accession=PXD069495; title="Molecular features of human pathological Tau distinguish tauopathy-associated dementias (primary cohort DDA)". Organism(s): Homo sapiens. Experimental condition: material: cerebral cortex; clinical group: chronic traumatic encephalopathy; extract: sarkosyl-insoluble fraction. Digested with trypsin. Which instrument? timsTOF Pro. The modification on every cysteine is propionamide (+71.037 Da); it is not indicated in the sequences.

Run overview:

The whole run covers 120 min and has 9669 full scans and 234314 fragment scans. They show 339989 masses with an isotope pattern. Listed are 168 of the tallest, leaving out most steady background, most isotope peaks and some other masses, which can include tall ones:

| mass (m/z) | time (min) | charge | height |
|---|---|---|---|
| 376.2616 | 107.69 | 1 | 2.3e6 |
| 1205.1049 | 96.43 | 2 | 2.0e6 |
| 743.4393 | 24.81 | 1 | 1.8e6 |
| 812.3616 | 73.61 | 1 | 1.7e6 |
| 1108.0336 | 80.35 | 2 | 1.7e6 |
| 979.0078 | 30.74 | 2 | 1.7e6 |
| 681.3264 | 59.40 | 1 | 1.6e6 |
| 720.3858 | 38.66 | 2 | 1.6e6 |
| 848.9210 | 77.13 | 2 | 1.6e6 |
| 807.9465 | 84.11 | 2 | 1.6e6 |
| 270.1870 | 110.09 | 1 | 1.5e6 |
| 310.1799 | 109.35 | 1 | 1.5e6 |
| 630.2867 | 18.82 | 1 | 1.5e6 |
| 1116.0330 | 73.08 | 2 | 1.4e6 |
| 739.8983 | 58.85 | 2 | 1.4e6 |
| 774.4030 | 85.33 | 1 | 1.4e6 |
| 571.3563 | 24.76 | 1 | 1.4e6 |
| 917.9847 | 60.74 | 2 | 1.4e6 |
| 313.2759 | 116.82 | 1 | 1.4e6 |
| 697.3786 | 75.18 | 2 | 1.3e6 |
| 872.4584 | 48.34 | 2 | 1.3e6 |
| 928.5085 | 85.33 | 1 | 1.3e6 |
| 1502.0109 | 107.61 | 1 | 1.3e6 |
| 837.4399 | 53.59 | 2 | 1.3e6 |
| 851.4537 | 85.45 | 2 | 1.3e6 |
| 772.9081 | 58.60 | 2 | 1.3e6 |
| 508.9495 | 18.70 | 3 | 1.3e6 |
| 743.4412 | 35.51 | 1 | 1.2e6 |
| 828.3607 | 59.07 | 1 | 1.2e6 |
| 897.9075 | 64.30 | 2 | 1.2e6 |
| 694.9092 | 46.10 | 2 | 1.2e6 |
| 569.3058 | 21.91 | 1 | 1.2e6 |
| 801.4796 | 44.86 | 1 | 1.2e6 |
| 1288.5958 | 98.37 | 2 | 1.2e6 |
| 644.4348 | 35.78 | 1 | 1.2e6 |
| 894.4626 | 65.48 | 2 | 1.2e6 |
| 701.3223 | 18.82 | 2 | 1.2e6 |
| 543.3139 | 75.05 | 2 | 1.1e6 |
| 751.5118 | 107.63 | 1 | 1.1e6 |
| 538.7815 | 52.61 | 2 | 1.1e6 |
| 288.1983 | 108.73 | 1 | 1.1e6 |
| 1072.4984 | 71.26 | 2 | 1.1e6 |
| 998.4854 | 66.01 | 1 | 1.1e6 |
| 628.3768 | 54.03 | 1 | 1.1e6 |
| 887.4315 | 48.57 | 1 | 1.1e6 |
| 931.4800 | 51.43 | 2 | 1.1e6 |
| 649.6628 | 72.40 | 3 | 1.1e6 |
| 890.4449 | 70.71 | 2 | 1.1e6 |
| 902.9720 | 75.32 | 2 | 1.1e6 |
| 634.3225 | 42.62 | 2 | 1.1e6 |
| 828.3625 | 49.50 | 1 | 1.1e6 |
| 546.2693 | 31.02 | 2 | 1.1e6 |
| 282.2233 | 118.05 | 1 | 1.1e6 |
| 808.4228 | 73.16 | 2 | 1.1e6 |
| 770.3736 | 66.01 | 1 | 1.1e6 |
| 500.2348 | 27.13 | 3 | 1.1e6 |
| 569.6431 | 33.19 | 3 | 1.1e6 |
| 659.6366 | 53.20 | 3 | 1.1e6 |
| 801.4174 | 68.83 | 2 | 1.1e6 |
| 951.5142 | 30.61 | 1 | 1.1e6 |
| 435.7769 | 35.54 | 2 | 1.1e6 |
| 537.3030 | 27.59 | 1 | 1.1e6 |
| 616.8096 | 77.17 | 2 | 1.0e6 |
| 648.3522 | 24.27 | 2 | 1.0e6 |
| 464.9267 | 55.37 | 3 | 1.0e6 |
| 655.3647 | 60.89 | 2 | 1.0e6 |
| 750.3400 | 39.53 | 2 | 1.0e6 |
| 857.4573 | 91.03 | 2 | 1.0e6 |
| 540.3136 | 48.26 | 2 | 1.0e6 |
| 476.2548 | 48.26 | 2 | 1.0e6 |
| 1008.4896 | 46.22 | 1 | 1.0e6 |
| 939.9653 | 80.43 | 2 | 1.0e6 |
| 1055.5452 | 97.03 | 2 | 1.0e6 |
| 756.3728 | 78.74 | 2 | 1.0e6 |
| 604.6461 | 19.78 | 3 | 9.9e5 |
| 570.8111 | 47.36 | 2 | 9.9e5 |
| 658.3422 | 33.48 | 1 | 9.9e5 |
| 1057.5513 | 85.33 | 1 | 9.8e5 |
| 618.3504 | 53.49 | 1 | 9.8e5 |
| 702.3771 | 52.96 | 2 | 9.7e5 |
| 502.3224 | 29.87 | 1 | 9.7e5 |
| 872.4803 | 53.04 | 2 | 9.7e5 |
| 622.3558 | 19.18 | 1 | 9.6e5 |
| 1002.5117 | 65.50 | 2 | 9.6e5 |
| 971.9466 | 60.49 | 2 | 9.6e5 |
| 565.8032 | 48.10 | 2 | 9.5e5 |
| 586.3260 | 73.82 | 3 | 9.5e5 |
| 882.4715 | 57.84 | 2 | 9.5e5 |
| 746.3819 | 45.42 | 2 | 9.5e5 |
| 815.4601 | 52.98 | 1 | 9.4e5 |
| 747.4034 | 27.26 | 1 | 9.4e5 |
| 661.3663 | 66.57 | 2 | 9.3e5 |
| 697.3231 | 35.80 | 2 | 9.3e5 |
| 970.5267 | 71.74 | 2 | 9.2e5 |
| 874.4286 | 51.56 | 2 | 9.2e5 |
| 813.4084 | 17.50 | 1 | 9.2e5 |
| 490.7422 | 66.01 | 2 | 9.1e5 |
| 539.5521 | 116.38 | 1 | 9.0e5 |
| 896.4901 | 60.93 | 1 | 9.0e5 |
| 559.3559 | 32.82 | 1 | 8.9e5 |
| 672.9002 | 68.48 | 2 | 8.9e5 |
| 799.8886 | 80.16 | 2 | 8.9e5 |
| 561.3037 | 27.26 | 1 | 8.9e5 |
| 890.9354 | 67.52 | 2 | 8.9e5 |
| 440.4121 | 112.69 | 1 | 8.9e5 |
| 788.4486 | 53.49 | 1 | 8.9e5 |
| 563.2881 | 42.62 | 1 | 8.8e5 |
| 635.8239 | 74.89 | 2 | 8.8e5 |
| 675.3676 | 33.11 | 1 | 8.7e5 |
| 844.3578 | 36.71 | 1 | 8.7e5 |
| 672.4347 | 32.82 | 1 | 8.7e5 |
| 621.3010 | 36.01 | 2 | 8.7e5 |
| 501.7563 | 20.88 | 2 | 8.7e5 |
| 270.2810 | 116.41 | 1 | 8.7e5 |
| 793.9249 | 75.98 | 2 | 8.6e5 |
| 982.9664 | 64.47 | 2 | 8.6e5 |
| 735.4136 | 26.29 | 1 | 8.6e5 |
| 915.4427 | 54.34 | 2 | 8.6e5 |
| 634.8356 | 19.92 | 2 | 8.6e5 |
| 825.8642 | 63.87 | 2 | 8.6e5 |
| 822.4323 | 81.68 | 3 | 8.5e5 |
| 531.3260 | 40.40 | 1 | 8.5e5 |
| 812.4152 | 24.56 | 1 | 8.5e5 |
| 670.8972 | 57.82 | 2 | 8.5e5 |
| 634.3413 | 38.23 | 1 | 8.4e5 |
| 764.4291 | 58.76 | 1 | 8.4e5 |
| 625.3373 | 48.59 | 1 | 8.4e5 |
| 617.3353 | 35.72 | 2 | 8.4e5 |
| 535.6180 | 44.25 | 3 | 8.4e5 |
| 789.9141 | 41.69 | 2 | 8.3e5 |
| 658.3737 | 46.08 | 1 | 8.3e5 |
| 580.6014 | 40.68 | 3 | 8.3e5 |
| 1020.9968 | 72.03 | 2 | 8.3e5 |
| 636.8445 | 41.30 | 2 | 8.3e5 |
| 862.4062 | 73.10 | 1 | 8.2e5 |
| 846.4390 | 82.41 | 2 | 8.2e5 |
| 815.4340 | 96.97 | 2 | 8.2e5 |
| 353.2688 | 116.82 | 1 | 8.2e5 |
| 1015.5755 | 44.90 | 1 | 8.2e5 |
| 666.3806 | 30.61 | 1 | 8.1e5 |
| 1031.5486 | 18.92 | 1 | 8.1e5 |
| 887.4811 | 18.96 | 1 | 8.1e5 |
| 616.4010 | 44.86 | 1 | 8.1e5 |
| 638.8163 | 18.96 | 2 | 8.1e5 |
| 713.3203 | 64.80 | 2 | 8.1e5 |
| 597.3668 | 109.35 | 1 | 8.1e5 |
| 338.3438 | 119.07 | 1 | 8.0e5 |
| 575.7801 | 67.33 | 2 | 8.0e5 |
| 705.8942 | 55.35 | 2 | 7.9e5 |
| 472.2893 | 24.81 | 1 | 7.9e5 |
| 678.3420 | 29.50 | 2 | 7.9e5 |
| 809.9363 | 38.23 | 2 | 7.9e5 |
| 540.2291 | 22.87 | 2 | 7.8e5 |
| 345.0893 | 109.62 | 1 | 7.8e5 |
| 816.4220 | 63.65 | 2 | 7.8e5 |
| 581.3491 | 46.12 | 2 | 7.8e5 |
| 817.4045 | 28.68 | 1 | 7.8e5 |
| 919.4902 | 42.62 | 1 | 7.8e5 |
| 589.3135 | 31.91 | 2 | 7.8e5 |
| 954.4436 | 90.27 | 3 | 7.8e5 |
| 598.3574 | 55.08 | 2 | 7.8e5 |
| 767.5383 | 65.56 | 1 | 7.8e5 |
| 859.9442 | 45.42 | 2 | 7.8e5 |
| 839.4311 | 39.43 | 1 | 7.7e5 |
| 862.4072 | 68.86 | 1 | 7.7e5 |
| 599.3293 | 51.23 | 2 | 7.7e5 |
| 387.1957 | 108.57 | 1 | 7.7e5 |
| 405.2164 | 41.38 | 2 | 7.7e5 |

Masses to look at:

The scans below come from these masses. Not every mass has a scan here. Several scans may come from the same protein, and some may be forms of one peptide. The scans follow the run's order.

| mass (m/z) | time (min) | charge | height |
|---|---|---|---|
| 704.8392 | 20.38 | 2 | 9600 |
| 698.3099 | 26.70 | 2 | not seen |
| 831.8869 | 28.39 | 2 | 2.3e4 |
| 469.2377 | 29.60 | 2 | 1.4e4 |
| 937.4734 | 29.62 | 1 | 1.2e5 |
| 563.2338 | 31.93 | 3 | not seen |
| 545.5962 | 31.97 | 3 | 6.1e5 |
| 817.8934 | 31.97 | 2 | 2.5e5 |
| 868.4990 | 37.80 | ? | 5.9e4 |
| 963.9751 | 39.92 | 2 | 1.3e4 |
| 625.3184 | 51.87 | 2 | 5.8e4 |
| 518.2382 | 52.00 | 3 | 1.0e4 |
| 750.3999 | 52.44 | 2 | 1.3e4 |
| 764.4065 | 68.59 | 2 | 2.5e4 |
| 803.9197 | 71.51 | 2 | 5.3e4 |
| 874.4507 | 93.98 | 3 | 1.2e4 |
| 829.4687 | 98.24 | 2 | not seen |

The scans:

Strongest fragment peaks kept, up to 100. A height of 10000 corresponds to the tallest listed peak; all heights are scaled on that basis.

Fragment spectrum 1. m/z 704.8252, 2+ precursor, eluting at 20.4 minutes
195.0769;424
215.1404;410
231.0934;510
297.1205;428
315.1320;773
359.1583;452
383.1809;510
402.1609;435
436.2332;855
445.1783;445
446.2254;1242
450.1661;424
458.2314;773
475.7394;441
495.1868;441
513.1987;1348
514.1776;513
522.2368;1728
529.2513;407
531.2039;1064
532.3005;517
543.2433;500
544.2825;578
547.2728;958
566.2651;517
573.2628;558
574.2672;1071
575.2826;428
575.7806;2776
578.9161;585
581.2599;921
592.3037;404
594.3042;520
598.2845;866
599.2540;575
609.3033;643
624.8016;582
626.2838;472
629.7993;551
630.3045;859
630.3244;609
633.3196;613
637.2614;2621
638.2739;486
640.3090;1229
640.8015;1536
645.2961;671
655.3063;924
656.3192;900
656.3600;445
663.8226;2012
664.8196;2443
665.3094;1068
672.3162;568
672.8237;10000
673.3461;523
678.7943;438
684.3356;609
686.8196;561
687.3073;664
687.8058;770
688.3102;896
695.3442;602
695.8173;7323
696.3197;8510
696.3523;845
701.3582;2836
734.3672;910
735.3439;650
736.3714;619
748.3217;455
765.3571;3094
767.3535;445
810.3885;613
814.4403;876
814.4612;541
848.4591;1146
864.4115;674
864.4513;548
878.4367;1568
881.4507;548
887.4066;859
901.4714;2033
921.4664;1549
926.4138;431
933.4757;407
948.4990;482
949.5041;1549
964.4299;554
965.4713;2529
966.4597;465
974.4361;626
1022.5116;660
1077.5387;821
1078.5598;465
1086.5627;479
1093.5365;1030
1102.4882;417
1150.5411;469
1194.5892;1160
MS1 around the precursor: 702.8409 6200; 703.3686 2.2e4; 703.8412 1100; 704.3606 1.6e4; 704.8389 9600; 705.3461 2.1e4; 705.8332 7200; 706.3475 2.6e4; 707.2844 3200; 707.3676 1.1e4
Possible sequences:
1. EEGQSLKDEM[+15.9949]AR: 99%
Peak assignments: 231.0934: a(2), 297.1205: int EGQ-H2O, 315.1320: int EGQ, 383.1809: y(6)++, 402.1609: int EGQS, 513.1987: b(5)-H2O, 514.1776: b(5)-NH3, 522.2368: y(4), 531.2039: b(5), 547.2728: y(9)++, 573.2628: y(5)-CH4SO, 575.7806: y(10)++, 626.2838: b(6)-H2O, 637.2614: y(5), 640.3090: y(11)++, 672.8237: parent-CH4SO++, 695.8173: parent-H2O++, 696.3197: parent-NH3++, 701.3582: y(6)-CH4SO, 748.3217: y(6)-NH3, 765.3571: y(6), 814.4403: y(7)-CH4SO, 878.4367: y(7), 887.4066: b(8), 901.4714: y(8)-CH4SO, 965.4713: y(8), 1093.5365: y(9), 1150.5411: y(10)

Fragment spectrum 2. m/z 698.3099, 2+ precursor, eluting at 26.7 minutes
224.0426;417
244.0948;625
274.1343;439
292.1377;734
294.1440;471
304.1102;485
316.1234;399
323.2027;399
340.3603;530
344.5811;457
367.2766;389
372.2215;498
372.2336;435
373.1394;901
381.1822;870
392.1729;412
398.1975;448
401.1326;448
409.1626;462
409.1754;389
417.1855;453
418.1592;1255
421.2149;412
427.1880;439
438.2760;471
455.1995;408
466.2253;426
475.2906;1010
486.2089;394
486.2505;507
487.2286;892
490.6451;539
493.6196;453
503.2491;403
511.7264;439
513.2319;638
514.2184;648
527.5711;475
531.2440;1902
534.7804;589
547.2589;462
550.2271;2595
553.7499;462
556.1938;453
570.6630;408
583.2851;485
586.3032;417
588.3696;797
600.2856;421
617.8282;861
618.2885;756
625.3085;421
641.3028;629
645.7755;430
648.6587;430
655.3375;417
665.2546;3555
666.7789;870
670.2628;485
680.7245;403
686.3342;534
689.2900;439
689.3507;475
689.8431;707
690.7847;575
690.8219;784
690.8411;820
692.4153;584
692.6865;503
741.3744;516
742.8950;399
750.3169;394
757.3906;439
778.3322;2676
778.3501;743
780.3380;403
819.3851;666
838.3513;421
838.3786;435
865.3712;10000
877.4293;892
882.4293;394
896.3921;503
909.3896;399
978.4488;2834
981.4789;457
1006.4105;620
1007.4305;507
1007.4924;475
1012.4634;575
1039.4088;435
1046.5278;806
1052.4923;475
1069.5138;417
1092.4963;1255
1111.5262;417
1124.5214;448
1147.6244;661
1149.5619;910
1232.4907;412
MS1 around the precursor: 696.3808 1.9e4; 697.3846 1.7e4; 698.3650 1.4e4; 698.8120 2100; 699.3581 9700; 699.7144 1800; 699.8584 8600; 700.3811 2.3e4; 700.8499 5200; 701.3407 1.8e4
Possible sequences:
1. SSENLSLDDCNK: 99%
Peak assignments: 304.1102: b(3), 401.1326: b(4)-NH3, 418.1592: b(4), 513.2319: b(5)-H2O, 514.2184: b(5)-NH3, 531.2440: b(5), 550.2271: y(4), 645.7755: y(11)-H2O++, 665.2546: y(5), 689.2900: parent-H2O++, 778.3322: y(6), 865.3712: y(7), 978.4488: y(8), 1092.4963: y(9), 1232.4907: b(11)-NH3

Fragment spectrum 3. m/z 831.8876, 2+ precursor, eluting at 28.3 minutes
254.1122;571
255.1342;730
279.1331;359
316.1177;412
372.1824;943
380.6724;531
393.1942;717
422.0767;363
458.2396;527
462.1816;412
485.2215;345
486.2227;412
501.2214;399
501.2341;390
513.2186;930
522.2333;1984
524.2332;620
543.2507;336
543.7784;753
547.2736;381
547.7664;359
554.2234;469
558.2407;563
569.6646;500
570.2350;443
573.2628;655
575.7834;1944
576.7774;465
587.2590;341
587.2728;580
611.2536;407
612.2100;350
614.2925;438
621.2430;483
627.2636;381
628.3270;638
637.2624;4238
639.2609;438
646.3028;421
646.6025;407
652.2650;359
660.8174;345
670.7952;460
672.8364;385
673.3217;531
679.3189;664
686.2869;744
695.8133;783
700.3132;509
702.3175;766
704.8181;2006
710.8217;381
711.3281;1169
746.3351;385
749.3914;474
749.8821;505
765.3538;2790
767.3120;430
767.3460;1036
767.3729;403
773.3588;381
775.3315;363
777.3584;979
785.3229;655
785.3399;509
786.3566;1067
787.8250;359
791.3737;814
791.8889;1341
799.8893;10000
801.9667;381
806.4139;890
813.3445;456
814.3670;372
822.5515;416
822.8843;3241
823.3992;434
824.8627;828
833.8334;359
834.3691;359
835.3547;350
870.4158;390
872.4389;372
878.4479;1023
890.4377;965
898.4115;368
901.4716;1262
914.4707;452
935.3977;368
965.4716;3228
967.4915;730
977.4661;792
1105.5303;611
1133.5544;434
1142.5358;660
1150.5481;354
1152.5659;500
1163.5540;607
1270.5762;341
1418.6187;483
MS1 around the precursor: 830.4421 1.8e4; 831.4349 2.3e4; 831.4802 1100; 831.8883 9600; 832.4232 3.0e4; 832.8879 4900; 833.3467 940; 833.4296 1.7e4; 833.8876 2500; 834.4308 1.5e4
Possible sequences:
1. LEEEGQSLK[+27.9949]DEMAR: 30%
Peak assignments: 372.1824: b(3), 501.2214: b(4), 558.2407: b(5), 573.2628: y(10)-NH3++, 646.3028: y(11)++, 686.2869: b(6), 700.3132: b(12)-H2O++, 702.3175: y(12)-NH3++, 710.8217: y(12)++, 775.3315: y(13)++, 777.3584: y(6), 822.8843: parent-H2O++, 872.4389: y(7)-H2O, 890.4377: y(7), 977.4661: y(8), 1105.5303: y(9)

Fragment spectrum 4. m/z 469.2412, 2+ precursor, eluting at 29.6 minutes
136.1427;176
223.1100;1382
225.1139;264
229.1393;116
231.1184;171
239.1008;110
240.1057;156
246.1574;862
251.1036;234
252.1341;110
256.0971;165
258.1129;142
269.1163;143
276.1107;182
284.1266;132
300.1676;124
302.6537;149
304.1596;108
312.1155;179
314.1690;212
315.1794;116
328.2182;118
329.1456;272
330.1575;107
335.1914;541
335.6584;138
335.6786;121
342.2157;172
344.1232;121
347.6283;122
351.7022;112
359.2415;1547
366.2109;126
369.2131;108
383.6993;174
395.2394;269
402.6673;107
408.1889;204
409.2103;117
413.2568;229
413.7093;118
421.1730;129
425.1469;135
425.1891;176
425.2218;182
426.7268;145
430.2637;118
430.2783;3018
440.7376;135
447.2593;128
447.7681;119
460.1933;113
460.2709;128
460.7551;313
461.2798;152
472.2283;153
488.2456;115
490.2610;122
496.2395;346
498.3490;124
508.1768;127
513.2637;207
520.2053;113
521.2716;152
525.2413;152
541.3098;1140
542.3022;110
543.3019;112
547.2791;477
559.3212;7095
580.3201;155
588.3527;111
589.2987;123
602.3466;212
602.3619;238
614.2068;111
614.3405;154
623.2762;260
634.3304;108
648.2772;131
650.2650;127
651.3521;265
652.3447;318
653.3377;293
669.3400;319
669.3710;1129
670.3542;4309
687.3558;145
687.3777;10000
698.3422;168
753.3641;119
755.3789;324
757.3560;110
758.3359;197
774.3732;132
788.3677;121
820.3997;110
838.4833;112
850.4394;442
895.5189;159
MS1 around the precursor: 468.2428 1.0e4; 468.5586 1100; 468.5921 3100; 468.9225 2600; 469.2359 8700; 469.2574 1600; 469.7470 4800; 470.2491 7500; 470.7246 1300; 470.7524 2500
Possible sequences:
1. SYQEALAR: 99%
Peak assignments: 223.1100: a(2), 246.1574: y(2), 251.1036: b(2), 314.1690: int EAL, 329.1456: int QEA, 335.1914: y(6)-H2O++, 335.6786: y(6)-NH3++, 342.2157: y(3)-NH3, 359.2415: y(3), 421.1730: int YQE, 430.2783: y(4), 541.3098: y(5)-H2O, 559.3212: y(5), 669.3710: y(6)-H2O, 670.3542: y(6)-NH3, 687.3777: y(6), 850.4394: y(7)

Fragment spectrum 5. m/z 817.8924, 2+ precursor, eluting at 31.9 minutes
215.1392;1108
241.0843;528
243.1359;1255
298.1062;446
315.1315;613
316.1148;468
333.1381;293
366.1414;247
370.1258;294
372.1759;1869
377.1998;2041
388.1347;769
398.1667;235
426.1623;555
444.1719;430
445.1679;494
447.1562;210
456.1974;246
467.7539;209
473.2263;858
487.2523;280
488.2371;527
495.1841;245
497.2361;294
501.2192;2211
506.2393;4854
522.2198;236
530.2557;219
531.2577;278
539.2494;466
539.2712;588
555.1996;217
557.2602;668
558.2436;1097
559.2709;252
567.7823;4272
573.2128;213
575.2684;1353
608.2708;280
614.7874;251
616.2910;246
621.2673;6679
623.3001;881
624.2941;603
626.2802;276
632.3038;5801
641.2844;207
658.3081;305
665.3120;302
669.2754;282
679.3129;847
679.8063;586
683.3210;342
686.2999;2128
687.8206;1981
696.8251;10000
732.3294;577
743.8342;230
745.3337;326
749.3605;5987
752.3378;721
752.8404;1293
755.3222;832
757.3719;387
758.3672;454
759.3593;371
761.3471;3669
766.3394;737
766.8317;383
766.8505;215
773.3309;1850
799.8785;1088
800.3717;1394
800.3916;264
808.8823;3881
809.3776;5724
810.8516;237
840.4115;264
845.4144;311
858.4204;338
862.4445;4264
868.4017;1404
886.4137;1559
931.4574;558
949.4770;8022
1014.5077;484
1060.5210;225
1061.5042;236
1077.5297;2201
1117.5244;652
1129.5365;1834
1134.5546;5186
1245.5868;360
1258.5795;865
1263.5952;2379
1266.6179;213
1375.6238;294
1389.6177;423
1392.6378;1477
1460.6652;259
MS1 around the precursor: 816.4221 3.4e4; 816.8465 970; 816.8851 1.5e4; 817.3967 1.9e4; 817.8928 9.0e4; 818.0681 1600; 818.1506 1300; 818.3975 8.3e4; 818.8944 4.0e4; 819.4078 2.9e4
Possible sequences:
1. LEEEGQSLKDEMAR: 99%
Peak assignments: 215.1392: a(2), 243.1359: b(2), 315.1315: int EGQ, 316.1148: int EEG, 370.1258: int EEE-H2O, 372.1759: b(3), 377.1998: y(3), 388.1347: int EEE, 444.1719: int EEGQ, 447.1562: int DEMA, 473.2263: a(4), 501.2192: b(4), 506.2393: y(4), 539.2712: y(9)++, 558.2436: b(5), 559.2709: y(10)-NH3++, 567.7823: y(10)++, 621.2673: y(5), 623.3001: y(11)-H2O++, 632.3038: y(11)++, 658.3081: a(6), 669.2754: b(6)-NH3, 686.2999: b(6), 687.8206: y(12)-H2O++, 696.8251: y(12)++, 732.3294: y(6)-NH3, 745.3337: a(7), 749.3605: y(6), 752.3378: y(13)-H2O++, 752.8404: y(13)-H2O++ 13C, 755.3222: b(7)-H2O, 761.3471: y(13)++, 773.3309: b(7), 808.8823: parent-H2O++, 809.3776: parent-NH3++, 845.4144: y(7)-NH3, 858.4204: a(8), 862.4445: y(7), 868.4017: b(8)-H2O, 886.4137: b(8), 931.4574: y(8)-H2O, 949.4770: y(8), 1014.5077: b(9), 1077.5297: y(9), 1117.5244: y(10)-NH3, 1129.5365: b(10), 1134.5546: y(10), 1245.5868: y(11)-H2O, 1258.5795: b(11), 1263.5952: y(11), 1375.6238: y(12)-NH3, 1389.6177: b(12), 1392.6378: y(12), 1460.6652: b(13)

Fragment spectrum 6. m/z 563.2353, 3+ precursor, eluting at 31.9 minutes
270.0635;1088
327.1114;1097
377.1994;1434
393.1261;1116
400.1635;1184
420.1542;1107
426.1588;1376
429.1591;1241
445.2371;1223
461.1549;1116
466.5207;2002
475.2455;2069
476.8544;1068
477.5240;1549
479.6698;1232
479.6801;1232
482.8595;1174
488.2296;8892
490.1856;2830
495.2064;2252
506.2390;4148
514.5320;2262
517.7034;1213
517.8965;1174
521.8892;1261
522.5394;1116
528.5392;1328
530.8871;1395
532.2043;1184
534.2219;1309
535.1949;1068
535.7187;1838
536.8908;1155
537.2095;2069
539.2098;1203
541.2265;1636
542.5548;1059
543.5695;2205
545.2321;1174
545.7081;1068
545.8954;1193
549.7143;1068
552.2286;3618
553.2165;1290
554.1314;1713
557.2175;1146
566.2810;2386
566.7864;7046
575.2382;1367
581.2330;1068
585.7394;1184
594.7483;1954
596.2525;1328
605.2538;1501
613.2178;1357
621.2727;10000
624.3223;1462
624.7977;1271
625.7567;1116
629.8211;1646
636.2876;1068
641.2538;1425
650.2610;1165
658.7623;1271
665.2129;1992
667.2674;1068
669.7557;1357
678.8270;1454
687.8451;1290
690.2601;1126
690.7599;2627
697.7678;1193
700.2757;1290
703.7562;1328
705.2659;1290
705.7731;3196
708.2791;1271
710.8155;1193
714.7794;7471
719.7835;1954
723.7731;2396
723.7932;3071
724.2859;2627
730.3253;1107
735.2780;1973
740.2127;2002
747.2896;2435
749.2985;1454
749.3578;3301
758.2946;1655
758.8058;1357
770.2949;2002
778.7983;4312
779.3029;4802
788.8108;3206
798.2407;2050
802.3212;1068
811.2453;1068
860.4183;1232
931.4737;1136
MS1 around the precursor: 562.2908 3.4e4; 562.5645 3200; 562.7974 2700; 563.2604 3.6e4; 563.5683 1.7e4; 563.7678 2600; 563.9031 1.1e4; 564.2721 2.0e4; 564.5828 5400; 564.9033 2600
Compared with scan 5, the neutral mass is about 52.91 Da heavier. Recurring here: that scan's y(3), y(4), y(5) and y(6). Moved by the same mass, divided by the ion's charge: that scan's b(4) to 554.1314, y(11)++ to 658.7623.
Possible sequences:
1. LEEEGQSLKDEMAR + an iron(III) ion in place of three protons (+52.911 Da) (site open): 90%
Peak assignments: 377.1994: y(3), 475.2455: y(8)++, 488.2296: y(4)-H2O, 506.2390: y(4), 534.2219: b(9)++, 554.1314: b(4), 557.2175: parent-H2O+++, 621.2727: y(5), 650.2610: y(11)-NH3++, 658.7623: y(11)++, 714.7794: y(12)-NH3++, 749.3578: y(6), 778.7983: y(13)-H2O++, 779.3029: y(13)-NH3++, 931.4737: y(8)-H2O

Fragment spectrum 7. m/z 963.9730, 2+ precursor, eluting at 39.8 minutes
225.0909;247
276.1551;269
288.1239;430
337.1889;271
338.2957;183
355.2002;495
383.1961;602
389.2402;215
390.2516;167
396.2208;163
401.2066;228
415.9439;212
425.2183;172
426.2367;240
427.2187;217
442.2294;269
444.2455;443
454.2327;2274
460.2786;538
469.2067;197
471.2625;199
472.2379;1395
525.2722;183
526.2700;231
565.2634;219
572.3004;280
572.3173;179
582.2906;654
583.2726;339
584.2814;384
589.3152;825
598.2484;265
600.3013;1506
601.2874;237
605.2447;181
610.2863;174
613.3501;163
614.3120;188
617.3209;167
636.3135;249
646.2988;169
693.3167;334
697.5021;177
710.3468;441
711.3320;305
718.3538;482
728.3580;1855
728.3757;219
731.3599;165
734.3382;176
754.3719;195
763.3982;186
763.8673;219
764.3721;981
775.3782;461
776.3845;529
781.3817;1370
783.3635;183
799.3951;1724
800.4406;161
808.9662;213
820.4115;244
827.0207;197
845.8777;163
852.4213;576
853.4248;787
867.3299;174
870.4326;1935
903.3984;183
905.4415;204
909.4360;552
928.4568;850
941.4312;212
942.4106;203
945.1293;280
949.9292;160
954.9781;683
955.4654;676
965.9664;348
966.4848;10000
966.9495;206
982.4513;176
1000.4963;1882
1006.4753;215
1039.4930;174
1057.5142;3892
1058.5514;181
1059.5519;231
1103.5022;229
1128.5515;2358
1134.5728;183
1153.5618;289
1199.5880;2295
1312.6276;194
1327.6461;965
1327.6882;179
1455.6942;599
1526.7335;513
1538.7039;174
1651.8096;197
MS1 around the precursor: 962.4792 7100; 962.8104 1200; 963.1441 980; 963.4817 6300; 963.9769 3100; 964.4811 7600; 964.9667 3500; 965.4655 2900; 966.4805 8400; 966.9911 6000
Possible sequences:
1. EGTLAQQAAGPQGEEALEK: 99%
Peak assignments: 276.1551: y(2), 288.1239: b(3), 383.1961: b(4)-H2O, 389.2402: y(3), 401.2066: b(4), 444.2455: a(5), 454.2327: b(5)-H2O, 460.2786: y(4), 472.2379: b(5), 572.3004: y(5)-NH3, 582.2906: b(6)-H2O, 583.2726: b(6)-NH3, 589.3152: y(5), 600.3013: b(6), 710.3468: b(7)-H2O, 711.3320: b(7)-NH3, 718.3538: y(6), 728.3580: b(7), 763.8673: y(15)++, 775.3782: y(7), 781.3817: b(8)-H2O, 799.3951: b(8), 820.4115: y(16)++, 852.4213: b(9)-H2O, 870.4326: b(9), 909.4360: b(10)-H2O, 954.9781: parent-H2O++, 955.4654: parent-NH3++, 1000.4963: y(9), 1006.4753: b(11)-H2O, 1039.4930: y(10)-H2O, 1057.5142: y(10), 1128.5515: y(11), 1134.5728: b(12)-H2O, 1199.5880: y(12), 1327.6461: y(13), 1455.6942: y(14), 1526.7335: y(15), 1538.7039: b(16), 1651.8096: b(17)

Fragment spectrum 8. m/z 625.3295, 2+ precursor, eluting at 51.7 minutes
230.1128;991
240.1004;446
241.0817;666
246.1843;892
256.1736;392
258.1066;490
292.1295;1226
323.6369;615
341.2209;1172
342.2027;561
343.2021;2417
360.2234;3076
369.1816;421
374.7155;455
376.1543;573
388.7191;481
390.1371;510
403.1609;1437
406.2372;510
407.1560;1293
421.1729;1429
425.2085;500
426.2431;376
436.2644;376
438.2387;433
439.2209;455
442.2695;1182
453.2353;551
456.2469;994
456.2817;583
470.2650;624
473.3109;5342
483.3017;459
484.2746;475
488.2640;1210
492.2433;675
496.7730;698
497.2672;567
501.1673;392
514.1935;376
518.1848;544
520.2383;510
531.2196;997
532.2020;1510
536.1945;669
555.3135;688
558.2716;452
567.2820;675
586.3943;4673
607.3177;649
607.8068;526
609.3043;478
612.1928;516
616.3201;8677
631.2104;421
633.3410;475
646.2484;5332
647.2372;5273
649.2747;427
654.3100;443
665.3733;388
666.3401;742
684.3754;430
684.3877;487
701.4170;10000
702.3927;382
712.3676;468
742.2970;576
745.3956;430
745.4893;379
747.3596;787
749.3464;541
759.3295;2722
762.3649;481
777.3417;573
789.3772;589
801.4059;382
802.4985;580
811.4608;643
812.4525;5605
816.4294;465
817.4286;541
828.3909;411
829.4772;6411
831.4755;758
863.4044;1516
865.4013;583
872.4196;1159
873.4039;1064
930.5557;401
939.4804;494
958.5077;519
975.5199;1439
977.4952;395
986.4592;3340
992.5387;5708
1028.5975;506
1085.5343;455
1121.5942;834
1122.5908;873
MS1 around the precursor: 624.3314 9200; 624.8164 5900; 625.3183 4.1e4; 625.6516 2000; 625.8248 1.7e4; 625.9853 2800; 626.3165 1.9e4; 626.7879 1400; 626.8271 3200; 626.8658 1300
Possible sequences:
1. QEYQDLLNVK: 99%
Peak assignments: 230.1128: a(2), 240.1004: b(2)-H2O, 241.0817: b(2)-NH3, 246.1843: y(2), 258.1066: b(2), 292.1295: int YQ, 341.2209: int LLN, 342.2027: y(6)-H2O++, 343.2021: y(3)-NH3, 360.2234: y(3), 403.1609: b(3)-H2O, 406.2372: y(7)-H2O++, 407.1560: int YQD, 421.1729: b(3), 456.2469: int DLLN, 456.2817: y(4)-NH3, 473.3109: y(4), 488.2640: y(8)-NH3++, 496.7730: y(8)++, 520.2383: int YQDL, 531.2196: b(4)-H2O, 532.2020: b(4)-NH3, 536.1945: int EYQD, 586.3943: y(5), 616.3201: parent-H2O++, 646.2484: b(5)-H2O, 647.2372: b(5)-NH3, 684.3877: y(6)-NH3, 701.4170: y(6), 749.3464: a(6), 759.3295: b(6)-H2O, 777.3417: b(6), 811.4608: y(7)-H2O, 812.4525: y(7)-NH3, 829.4772: y(7), 872.4196: b(7)-H2O, 873.4039: b(7)-NH3, 975.5199: y(8)-NH3, 986.4592: b(8)-H2O, 992.5387: y(8), 1085.5343: b(9)-H2O, 1121.5942: y(9), 1122.5908: y(9) 13C

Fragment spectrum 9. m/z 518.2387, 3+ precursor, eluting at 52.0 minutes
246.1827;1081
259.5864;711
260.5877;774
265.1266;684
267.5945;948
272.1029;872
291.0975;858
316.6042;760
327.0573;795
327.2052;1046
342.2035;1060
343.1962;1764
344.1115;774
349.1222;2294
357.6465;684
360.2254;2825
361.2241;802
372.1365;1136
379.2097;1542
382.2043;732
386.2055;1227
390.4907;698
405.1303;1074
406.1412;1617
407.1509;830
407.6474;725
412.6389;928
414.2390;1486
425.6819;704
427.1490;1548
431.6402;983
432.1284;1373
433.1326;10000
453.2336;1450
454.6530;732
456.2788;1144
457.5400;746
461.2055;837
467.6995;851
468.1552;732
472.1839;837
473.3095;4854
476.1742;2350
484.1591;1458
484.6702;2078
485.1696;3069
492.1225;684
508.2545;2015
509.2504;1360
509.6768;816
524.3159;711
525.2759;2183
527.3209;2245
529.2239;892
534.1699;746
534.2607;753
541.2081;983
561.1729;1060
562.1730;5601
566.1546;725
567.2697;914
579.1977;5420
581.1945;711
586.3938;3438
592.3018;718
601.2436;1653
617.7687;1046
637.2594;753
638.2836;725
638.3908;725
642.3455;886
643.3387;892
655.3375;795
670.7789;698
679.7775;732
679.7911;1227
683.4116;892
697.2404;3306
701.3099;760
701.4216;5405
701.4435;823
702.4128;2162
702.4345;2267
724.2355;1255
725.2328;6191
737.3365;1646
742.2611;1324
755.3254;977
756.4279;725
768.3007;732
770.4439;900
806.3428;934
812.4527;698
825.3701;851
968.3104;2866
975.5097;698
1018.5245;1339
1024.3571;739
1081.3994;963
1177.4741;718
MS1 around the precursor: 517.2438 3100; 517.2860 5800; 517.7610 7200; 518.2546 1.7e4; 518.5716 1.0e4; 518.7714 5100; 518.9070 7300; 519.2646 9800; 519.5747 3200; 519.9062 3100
Relative to scan 8, the neutral mass is about 303.05 Da heavier. Shared peaks include that scan's y(2), y(3), y(4), y(5) and y(6). Shifted by that mass: that scan's b(3) to 724.2355 (b(5) here).
Possible sequences:
1. HLQEYQDLLNVK with an iron(III) ion in place of three protons (+52.911 Da); the site is not settled: 90%
Peak assignments: 246.1827: y(2), 343.1962: y(3)-NH3, 360.2254: y(3), 379.2097: b(3), 456.2788: y(4)-NH3, 473.3095: y(4), 484.1591: b(7)++, 586.3938: y(5), 683.4116: y(6)-H2O, 701.4216: y(6), 724.2355: b(5), 812.4527: y(7)-NH3, 975.5097: y(8)-NH3

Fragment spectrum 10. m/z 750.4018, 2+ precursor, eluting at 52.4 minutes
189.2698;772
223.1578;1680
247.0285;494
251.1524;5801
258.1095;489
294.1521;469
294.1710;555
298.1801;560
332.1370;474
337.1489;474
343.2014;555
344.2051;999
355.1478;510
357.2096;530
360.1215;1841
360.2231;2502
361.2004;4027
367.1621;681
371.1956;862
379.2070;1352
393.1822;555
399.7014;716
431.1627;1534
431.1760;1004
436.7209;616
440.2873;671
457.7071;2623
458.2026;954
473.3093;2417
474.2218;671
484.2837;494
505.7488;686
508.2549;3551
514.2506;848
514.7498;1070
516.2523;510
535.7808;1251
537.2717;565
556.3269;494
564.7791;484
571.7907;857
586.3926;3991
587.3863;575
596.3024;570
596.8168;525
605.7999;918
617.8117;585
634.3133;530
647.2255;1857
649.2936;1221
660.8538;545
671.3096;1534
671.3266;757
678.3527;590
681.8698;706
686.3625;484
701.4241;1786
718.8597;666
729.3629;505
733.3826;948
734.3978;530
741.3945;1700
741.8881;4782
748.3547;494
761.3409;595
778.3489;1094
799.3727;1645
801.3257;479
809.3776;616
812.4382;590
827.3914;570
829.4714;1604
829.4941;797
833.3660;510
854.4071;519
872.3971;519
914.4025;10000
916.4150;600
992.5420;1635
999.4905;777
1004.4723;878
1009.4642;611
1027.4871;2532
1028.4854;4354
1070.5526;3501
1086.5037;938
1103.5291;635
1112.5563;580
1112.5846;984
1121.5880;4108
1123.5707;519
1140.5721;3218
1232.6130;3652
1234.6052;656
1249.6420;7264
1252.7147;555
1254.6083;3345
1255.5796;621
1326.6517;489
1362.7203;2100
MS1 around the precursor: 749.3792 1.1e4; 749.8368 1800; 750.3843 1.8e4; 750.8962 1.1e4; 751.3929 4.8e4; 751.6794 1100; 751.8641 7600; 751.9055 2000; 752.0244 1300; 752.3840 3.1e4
Relative to scan 9, this peptide measures about 52.91 Da lighter. Shared peaks include scan 9's b(3), y(3), y(4), y(5) and y(6). Shifted by that mass, divided by the ion's charge: scan 9's b(7)++ to 457.7071.
Possible sequences:
1. HLQEYQDLLNVK: 99%
Peak assignments: 223.1578: a(2), 251.1524: b(2), 258.1095: int QE, 343.2014: y(3)-NH3, 360.2231: y(3), 361.2004: b(3)-H2O, 371.1956: int LQE, 379.2070: b(3), 440.2873: int LLNV, 457.7071: b(7)++, 473.3093: y(4), 508.2549: b(4), 514.2506: b(8)++, 514.7498: b(8)++ 13C, 586.3926: y(5), 671.3096: b(5), 681.8698: y(11)++, 701.4241: y(6), 741.3945: parent-H2O++, 741.8881: parent-NH3++, 799.3727: b(6), 812.4382: y(7)-NH3, 829.4714: y(7), 914.4025: b(7), 992.5420: y(8), 999.4905: a(8), 1009.4642: b(8)-H2O, 1027.4871: b(8), 1121.5880: y(9), 1140.5721: b(9), 1232.6130: y(10)-NH3, 1249.6420: y(10), 1254.6083: b(10), 1362.7203: y(11)

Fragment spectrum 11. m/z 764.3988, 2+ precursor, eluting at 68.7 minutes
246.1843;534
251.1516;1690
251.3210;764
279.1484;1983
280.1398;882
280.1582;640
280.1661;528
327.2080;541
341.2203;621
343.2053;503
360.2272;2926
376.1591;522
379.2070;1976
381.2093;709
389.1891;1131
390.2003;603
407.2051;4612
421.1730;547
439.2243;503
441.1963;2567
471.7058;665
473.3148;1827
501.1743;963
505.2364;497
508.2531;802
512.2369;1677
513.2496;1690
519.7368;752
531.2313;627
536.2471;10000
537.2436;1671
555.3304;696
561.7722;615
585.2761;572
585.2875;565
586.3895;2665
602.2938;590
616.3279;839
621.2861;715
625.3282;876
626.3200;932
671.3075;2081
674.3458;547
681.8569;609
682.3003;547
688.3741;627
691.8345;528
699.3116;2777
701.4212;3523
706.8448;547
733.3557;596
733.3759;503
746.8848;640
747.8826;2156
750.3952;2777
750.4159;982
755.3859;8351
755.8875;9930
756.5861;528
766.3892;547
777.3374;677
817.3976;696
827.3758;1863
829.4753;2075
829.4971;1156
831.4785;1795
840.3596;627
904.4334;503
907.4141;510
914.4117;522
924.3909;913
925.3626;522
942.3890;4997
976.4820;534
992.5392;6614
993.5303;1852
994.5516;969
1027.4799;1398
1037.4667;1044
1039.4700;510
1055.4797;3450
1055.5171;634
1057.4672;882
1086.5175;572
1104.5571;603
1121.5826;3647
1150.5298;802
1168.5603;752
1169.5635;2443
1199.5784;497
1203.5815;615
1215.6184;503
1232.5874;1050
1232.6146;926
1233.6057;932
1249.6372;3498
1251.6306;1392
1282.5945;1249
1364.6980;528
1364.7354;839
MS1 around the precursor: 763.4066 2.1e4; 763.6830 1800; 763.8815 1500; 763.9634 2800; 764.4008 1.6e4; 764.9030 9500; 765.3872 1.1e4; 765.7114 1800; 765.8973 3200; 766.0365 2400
Relative to scan 10, the neutral mass is about 27.99 Da heavier. Recurring here: scan 10's y(4), y(5), y(6), y(7), y(8), y(9), y(10) and y(11)++. Shifted by that mass: that scan's b(2) to 279.1484, b(3) to 407.2051, b(4) to 536.2471, b(5) to 699.3116, b(6) to 827.3758.
Possible sequences:
1. [+27.9949]-HLQEYQDLLNVK: 80%
Peak assignments: 246.1843: y(2), 251.1516: a(2), 279.1484: b(2), 341.2203: int LLN, 360.2272: y(3), 379.2070: a(3), 389.1891: b(3)-H2O, 407.2051: b(3), 421.1730: int QEY, 471.7058: b(7)++, 473.3148: y(4), 508.2531: a(4), 519.7368: b(8)-NH3++, 536.2471: b(4), 586.3895: y(5), 616.3279: y(10)-H2O++, 625.3282: y(10)++, 681.8569: y(11)++, 699.3116: b(5), 701.4212: y(6), 755.3859: parent-H2O++, 755.8875: parent-NH3++, 827.3758: b(6), 829.4753: y(7), 924.3909: b(7)-H2O, 925.3626: b(7)-NH3, 942.3890: b(7), 992.5392: y(8), 1027.4799: a(8), 1037.4667: b(8)-H2O, 1055.4797: b(8), 1104.5571: y(9)-NH3, 1121.5826: y(9), 1150.5298: b(9)-H2O, 1168.5603: b(9), 1232.6146: y(10)-NH3, 1249.6372: y(10), 1282.5945: b(10)

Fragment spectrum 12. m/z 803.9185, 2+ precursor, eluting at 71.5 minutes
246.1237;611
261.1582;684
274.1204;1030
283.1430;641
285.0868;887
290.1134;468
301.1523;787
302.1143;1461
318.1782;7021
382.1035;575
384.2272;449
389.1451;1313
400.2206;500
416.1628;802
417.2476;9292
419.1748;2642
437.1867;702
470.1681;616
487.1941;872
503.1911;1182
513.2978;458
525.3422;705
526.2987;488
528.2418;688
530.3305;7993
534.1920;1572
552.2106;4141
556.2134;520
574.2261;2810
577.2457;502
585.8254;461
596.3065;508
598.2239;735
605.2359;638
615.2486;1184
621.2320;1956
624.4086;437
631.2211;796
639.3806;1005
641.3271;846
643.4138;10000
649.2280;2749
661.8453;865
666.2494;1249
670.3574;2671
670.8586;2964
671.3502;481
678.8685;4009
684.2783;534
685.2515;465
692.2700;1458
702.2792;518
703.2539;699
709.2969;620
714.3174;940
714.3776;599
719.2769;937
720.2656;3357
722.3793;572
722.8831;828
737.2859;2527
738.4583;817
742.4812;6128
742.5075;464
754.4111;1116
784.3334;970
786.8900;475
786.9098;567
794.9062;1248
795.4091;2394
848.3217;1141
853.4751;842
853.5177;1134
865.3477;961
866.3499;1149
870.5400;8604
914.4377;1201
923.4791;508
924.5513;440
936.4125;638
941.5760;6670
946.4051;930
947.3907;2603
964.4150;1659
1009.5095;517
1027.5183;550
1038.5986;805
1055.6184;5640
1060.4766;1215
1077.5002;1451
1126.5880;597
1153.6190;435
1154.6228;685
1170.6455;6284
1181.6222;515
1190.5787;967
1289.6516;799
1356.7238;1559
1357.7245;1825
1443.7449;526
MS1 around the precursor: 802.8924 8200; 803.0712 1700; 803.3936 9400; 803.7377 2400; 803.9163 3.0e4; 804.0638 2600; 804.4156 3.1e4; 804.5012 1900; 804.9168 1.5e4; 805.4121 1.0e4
Possible sequences: unassigned

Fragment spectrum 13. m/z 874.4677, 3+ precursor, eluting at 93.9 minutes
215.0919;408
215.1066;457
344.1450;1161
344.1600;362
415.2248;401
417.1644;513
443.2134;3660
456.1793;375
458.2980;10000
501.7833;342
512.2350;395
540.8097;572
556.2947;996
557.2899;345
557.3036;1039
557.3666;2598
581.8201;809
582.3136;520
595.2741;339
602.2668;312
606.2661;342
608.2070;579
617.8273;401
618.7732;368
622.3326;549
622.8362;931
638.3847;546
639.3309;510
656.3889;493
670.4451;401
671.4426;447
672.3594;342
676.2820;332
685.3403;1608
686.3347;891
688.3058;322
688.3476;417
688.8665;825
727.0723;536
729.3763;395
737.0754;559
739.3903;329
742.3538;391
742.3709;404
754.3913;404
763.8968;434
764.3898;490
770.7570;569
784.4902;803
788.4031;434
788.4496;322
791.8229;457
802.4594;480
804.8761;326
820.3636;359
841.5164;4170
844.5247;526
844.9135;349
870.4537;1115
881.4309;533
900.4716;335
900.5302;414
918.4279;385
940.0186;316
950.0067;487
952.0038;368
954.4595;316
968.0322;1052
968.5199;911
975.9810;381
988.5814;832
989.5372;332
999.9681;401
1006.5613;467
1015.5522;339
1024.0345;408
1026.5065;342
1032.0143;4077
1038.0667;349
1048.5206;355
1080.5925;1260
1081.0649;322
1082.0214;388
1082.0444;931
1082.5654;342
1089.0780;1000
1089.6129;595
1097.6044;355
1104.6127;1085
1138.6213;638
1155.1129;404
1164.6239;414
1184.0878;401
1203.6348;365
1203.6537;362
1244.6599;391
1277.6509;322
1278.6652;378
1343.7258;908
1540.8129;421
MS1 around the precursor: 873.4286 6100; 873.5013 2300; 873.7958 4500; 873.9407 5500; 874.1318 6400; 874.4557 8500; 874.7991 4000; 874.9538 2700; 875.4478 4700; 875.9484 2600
Possible sequences:
1. AVVWTDVFQVVVMLSGFWVVLAR: 60%
Peak assignments: 458.2980: y(4), 557.3036: b(5), 557.3666: y(5), 788.4496: y(14)++, 1244.6599: b(11), 1343.7258: b(12)
Looks chimeric with: DVEVLEGKPIYVDCFGNLVPLTK, 3+, precursor 873.80. Ions: 344.1450: b(3), 443.2134: b(4), 556.2947: b(5), 670.4451: y(6), 742.3538: b(7), 784.4902: y(7), 870.4537: b(8), 988.5814: y(9), 1277.6509: y(11)

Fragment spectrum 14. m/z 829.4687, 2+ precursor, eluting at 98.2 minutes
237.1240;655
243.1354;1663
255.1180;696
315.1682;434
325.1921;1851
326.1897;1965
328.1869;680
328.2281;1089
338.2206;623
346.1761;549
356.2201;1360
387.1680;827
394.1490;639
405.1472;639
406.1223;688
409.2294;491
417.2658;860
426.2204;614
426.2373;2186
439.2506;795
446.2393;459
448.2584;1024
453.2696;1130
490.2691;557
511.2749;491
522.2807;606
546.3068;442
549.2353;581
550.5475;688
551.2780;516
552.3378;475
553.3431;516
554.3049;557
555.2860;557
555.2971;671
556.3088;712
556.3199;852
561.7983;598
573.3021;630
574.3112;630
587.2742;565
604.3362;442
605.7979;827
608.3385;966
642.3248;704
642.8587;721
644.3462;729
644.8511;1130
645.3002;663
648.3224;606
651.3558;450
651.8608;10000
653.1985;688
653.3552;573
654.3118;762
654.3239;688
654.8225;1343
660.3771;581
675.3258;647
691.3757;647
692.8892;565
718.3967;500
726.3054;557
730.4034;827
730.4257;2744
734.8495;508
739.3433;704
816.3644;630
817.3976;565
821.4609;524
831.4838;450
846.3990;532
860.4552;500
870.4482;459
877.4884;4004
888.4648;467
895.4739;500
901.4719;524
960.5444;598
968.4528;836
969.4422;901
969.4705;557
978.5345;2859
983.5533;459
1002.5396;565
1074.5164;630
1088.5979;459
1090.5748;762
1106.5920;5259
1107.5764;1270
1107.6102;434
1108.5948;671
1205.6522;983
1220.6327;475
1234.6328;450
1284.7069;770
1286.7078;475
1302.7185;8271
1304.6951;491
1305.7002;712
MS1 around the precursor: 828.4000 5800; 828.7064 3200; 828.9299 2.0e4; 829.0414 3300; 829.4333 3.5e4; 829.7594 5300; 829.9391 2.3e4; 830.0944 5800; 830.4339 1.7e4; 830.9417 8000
Possible sequences:
1. [+27.9949]-ITIPVQTFSNLQIR: 90%
Peak assignments: 243.1354: b(2), 315.1682: int SNL, 328.2281: a(3), 356.2201: b(3), 426.2373: int PVQT, 439.2506: y(7)++, 453.2696: b(4), 552.3378: b(5), 573.3021: int PVQTF, 642.8587: y(11)-H2O++, 651.8608: y(11)++, 730.4257: y(6), 860.4552: y(7)-NH3, 877.4884: y(7), 978.5345: y(8), 1088.5979: y(9)-H2O, 1106.5920: y(9), 1205.6522: y(10), 1284.7069: y(11)-H2O, 1302.7185: y(11)

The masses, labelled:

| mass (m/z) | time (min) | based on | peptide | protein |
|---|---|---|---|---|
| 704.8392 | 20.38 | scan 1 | EEGQSLKDEM[+15.9949]AR | GFAP |
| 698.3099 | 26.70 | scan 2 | SSENLSLDDCNK | MAP7D2 |
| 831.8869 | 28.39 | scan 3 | LEEEGQSLK[+27.9949]DEMAR (only a guess) | GFAP, if the peptide is right |
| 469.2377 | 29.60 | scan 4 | SYQEALAR | GFAP |
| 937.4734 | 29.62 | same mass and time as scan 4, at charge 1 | SYQEALAR | GFAP |
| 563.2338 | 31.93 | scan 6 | LEEEGQSLKDEMAR and an iron(III) ion in place of three protons (+52.911 Da), position not fixed by the fragments | GFAP |
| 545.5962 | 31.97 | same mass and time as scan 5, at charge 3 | LEEEGQSLKDEMAR | GFAP |
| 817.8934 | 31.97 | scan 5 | LEEEGQSLKDEMAR | GFAP |
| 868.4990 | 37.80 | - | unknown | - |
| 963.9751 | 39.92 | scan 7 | EGTLAQQAAGPQGEEALEK | MAP7D2 |
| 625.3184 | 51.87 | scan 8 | QEYQDLLNVK | GFAP |
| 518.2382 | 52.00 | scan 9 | HLQEYQDLLNVK and an iron(III) ion in place of three protons (+52.911 Da), position not fixed by the fragments | GFAP |
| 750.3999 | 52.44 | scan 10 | HLQEYQDLLNVK | GFAP |
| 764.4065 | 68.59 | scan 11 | [+27.9949]-HLQEYQDLLNVK (uncertain) | GFAP, if the peptide is right |
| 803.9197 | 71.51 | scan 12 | unknown | - |
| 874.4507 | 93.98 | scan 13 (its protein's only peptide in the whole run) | AVVWTDVFQVVVMLSGFWVVLAR (uncertain) | SLC5A5, if the peptide is right (rests on one peptide) |
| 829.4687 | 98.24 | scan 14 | [+27.9949]-ITIPVQTFSNLQIR | GFAP |

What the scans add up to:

- Scans 1, 4, 5, 6, 8, 9, 10 and 14: 6 peptides of Glial fibrillary acidic protein (GFAP, P14136). These scans cover residues 323-356 and 377-390 of its 432 residues. Scans 3 and 11 may belong here too.
- Scans 2 and 7: 2 peptides of MAP7 domain-containing protein 2 (MAP7D2, Q96T17). These scans cover residues 344-362 and 702-713 of its 732 residues.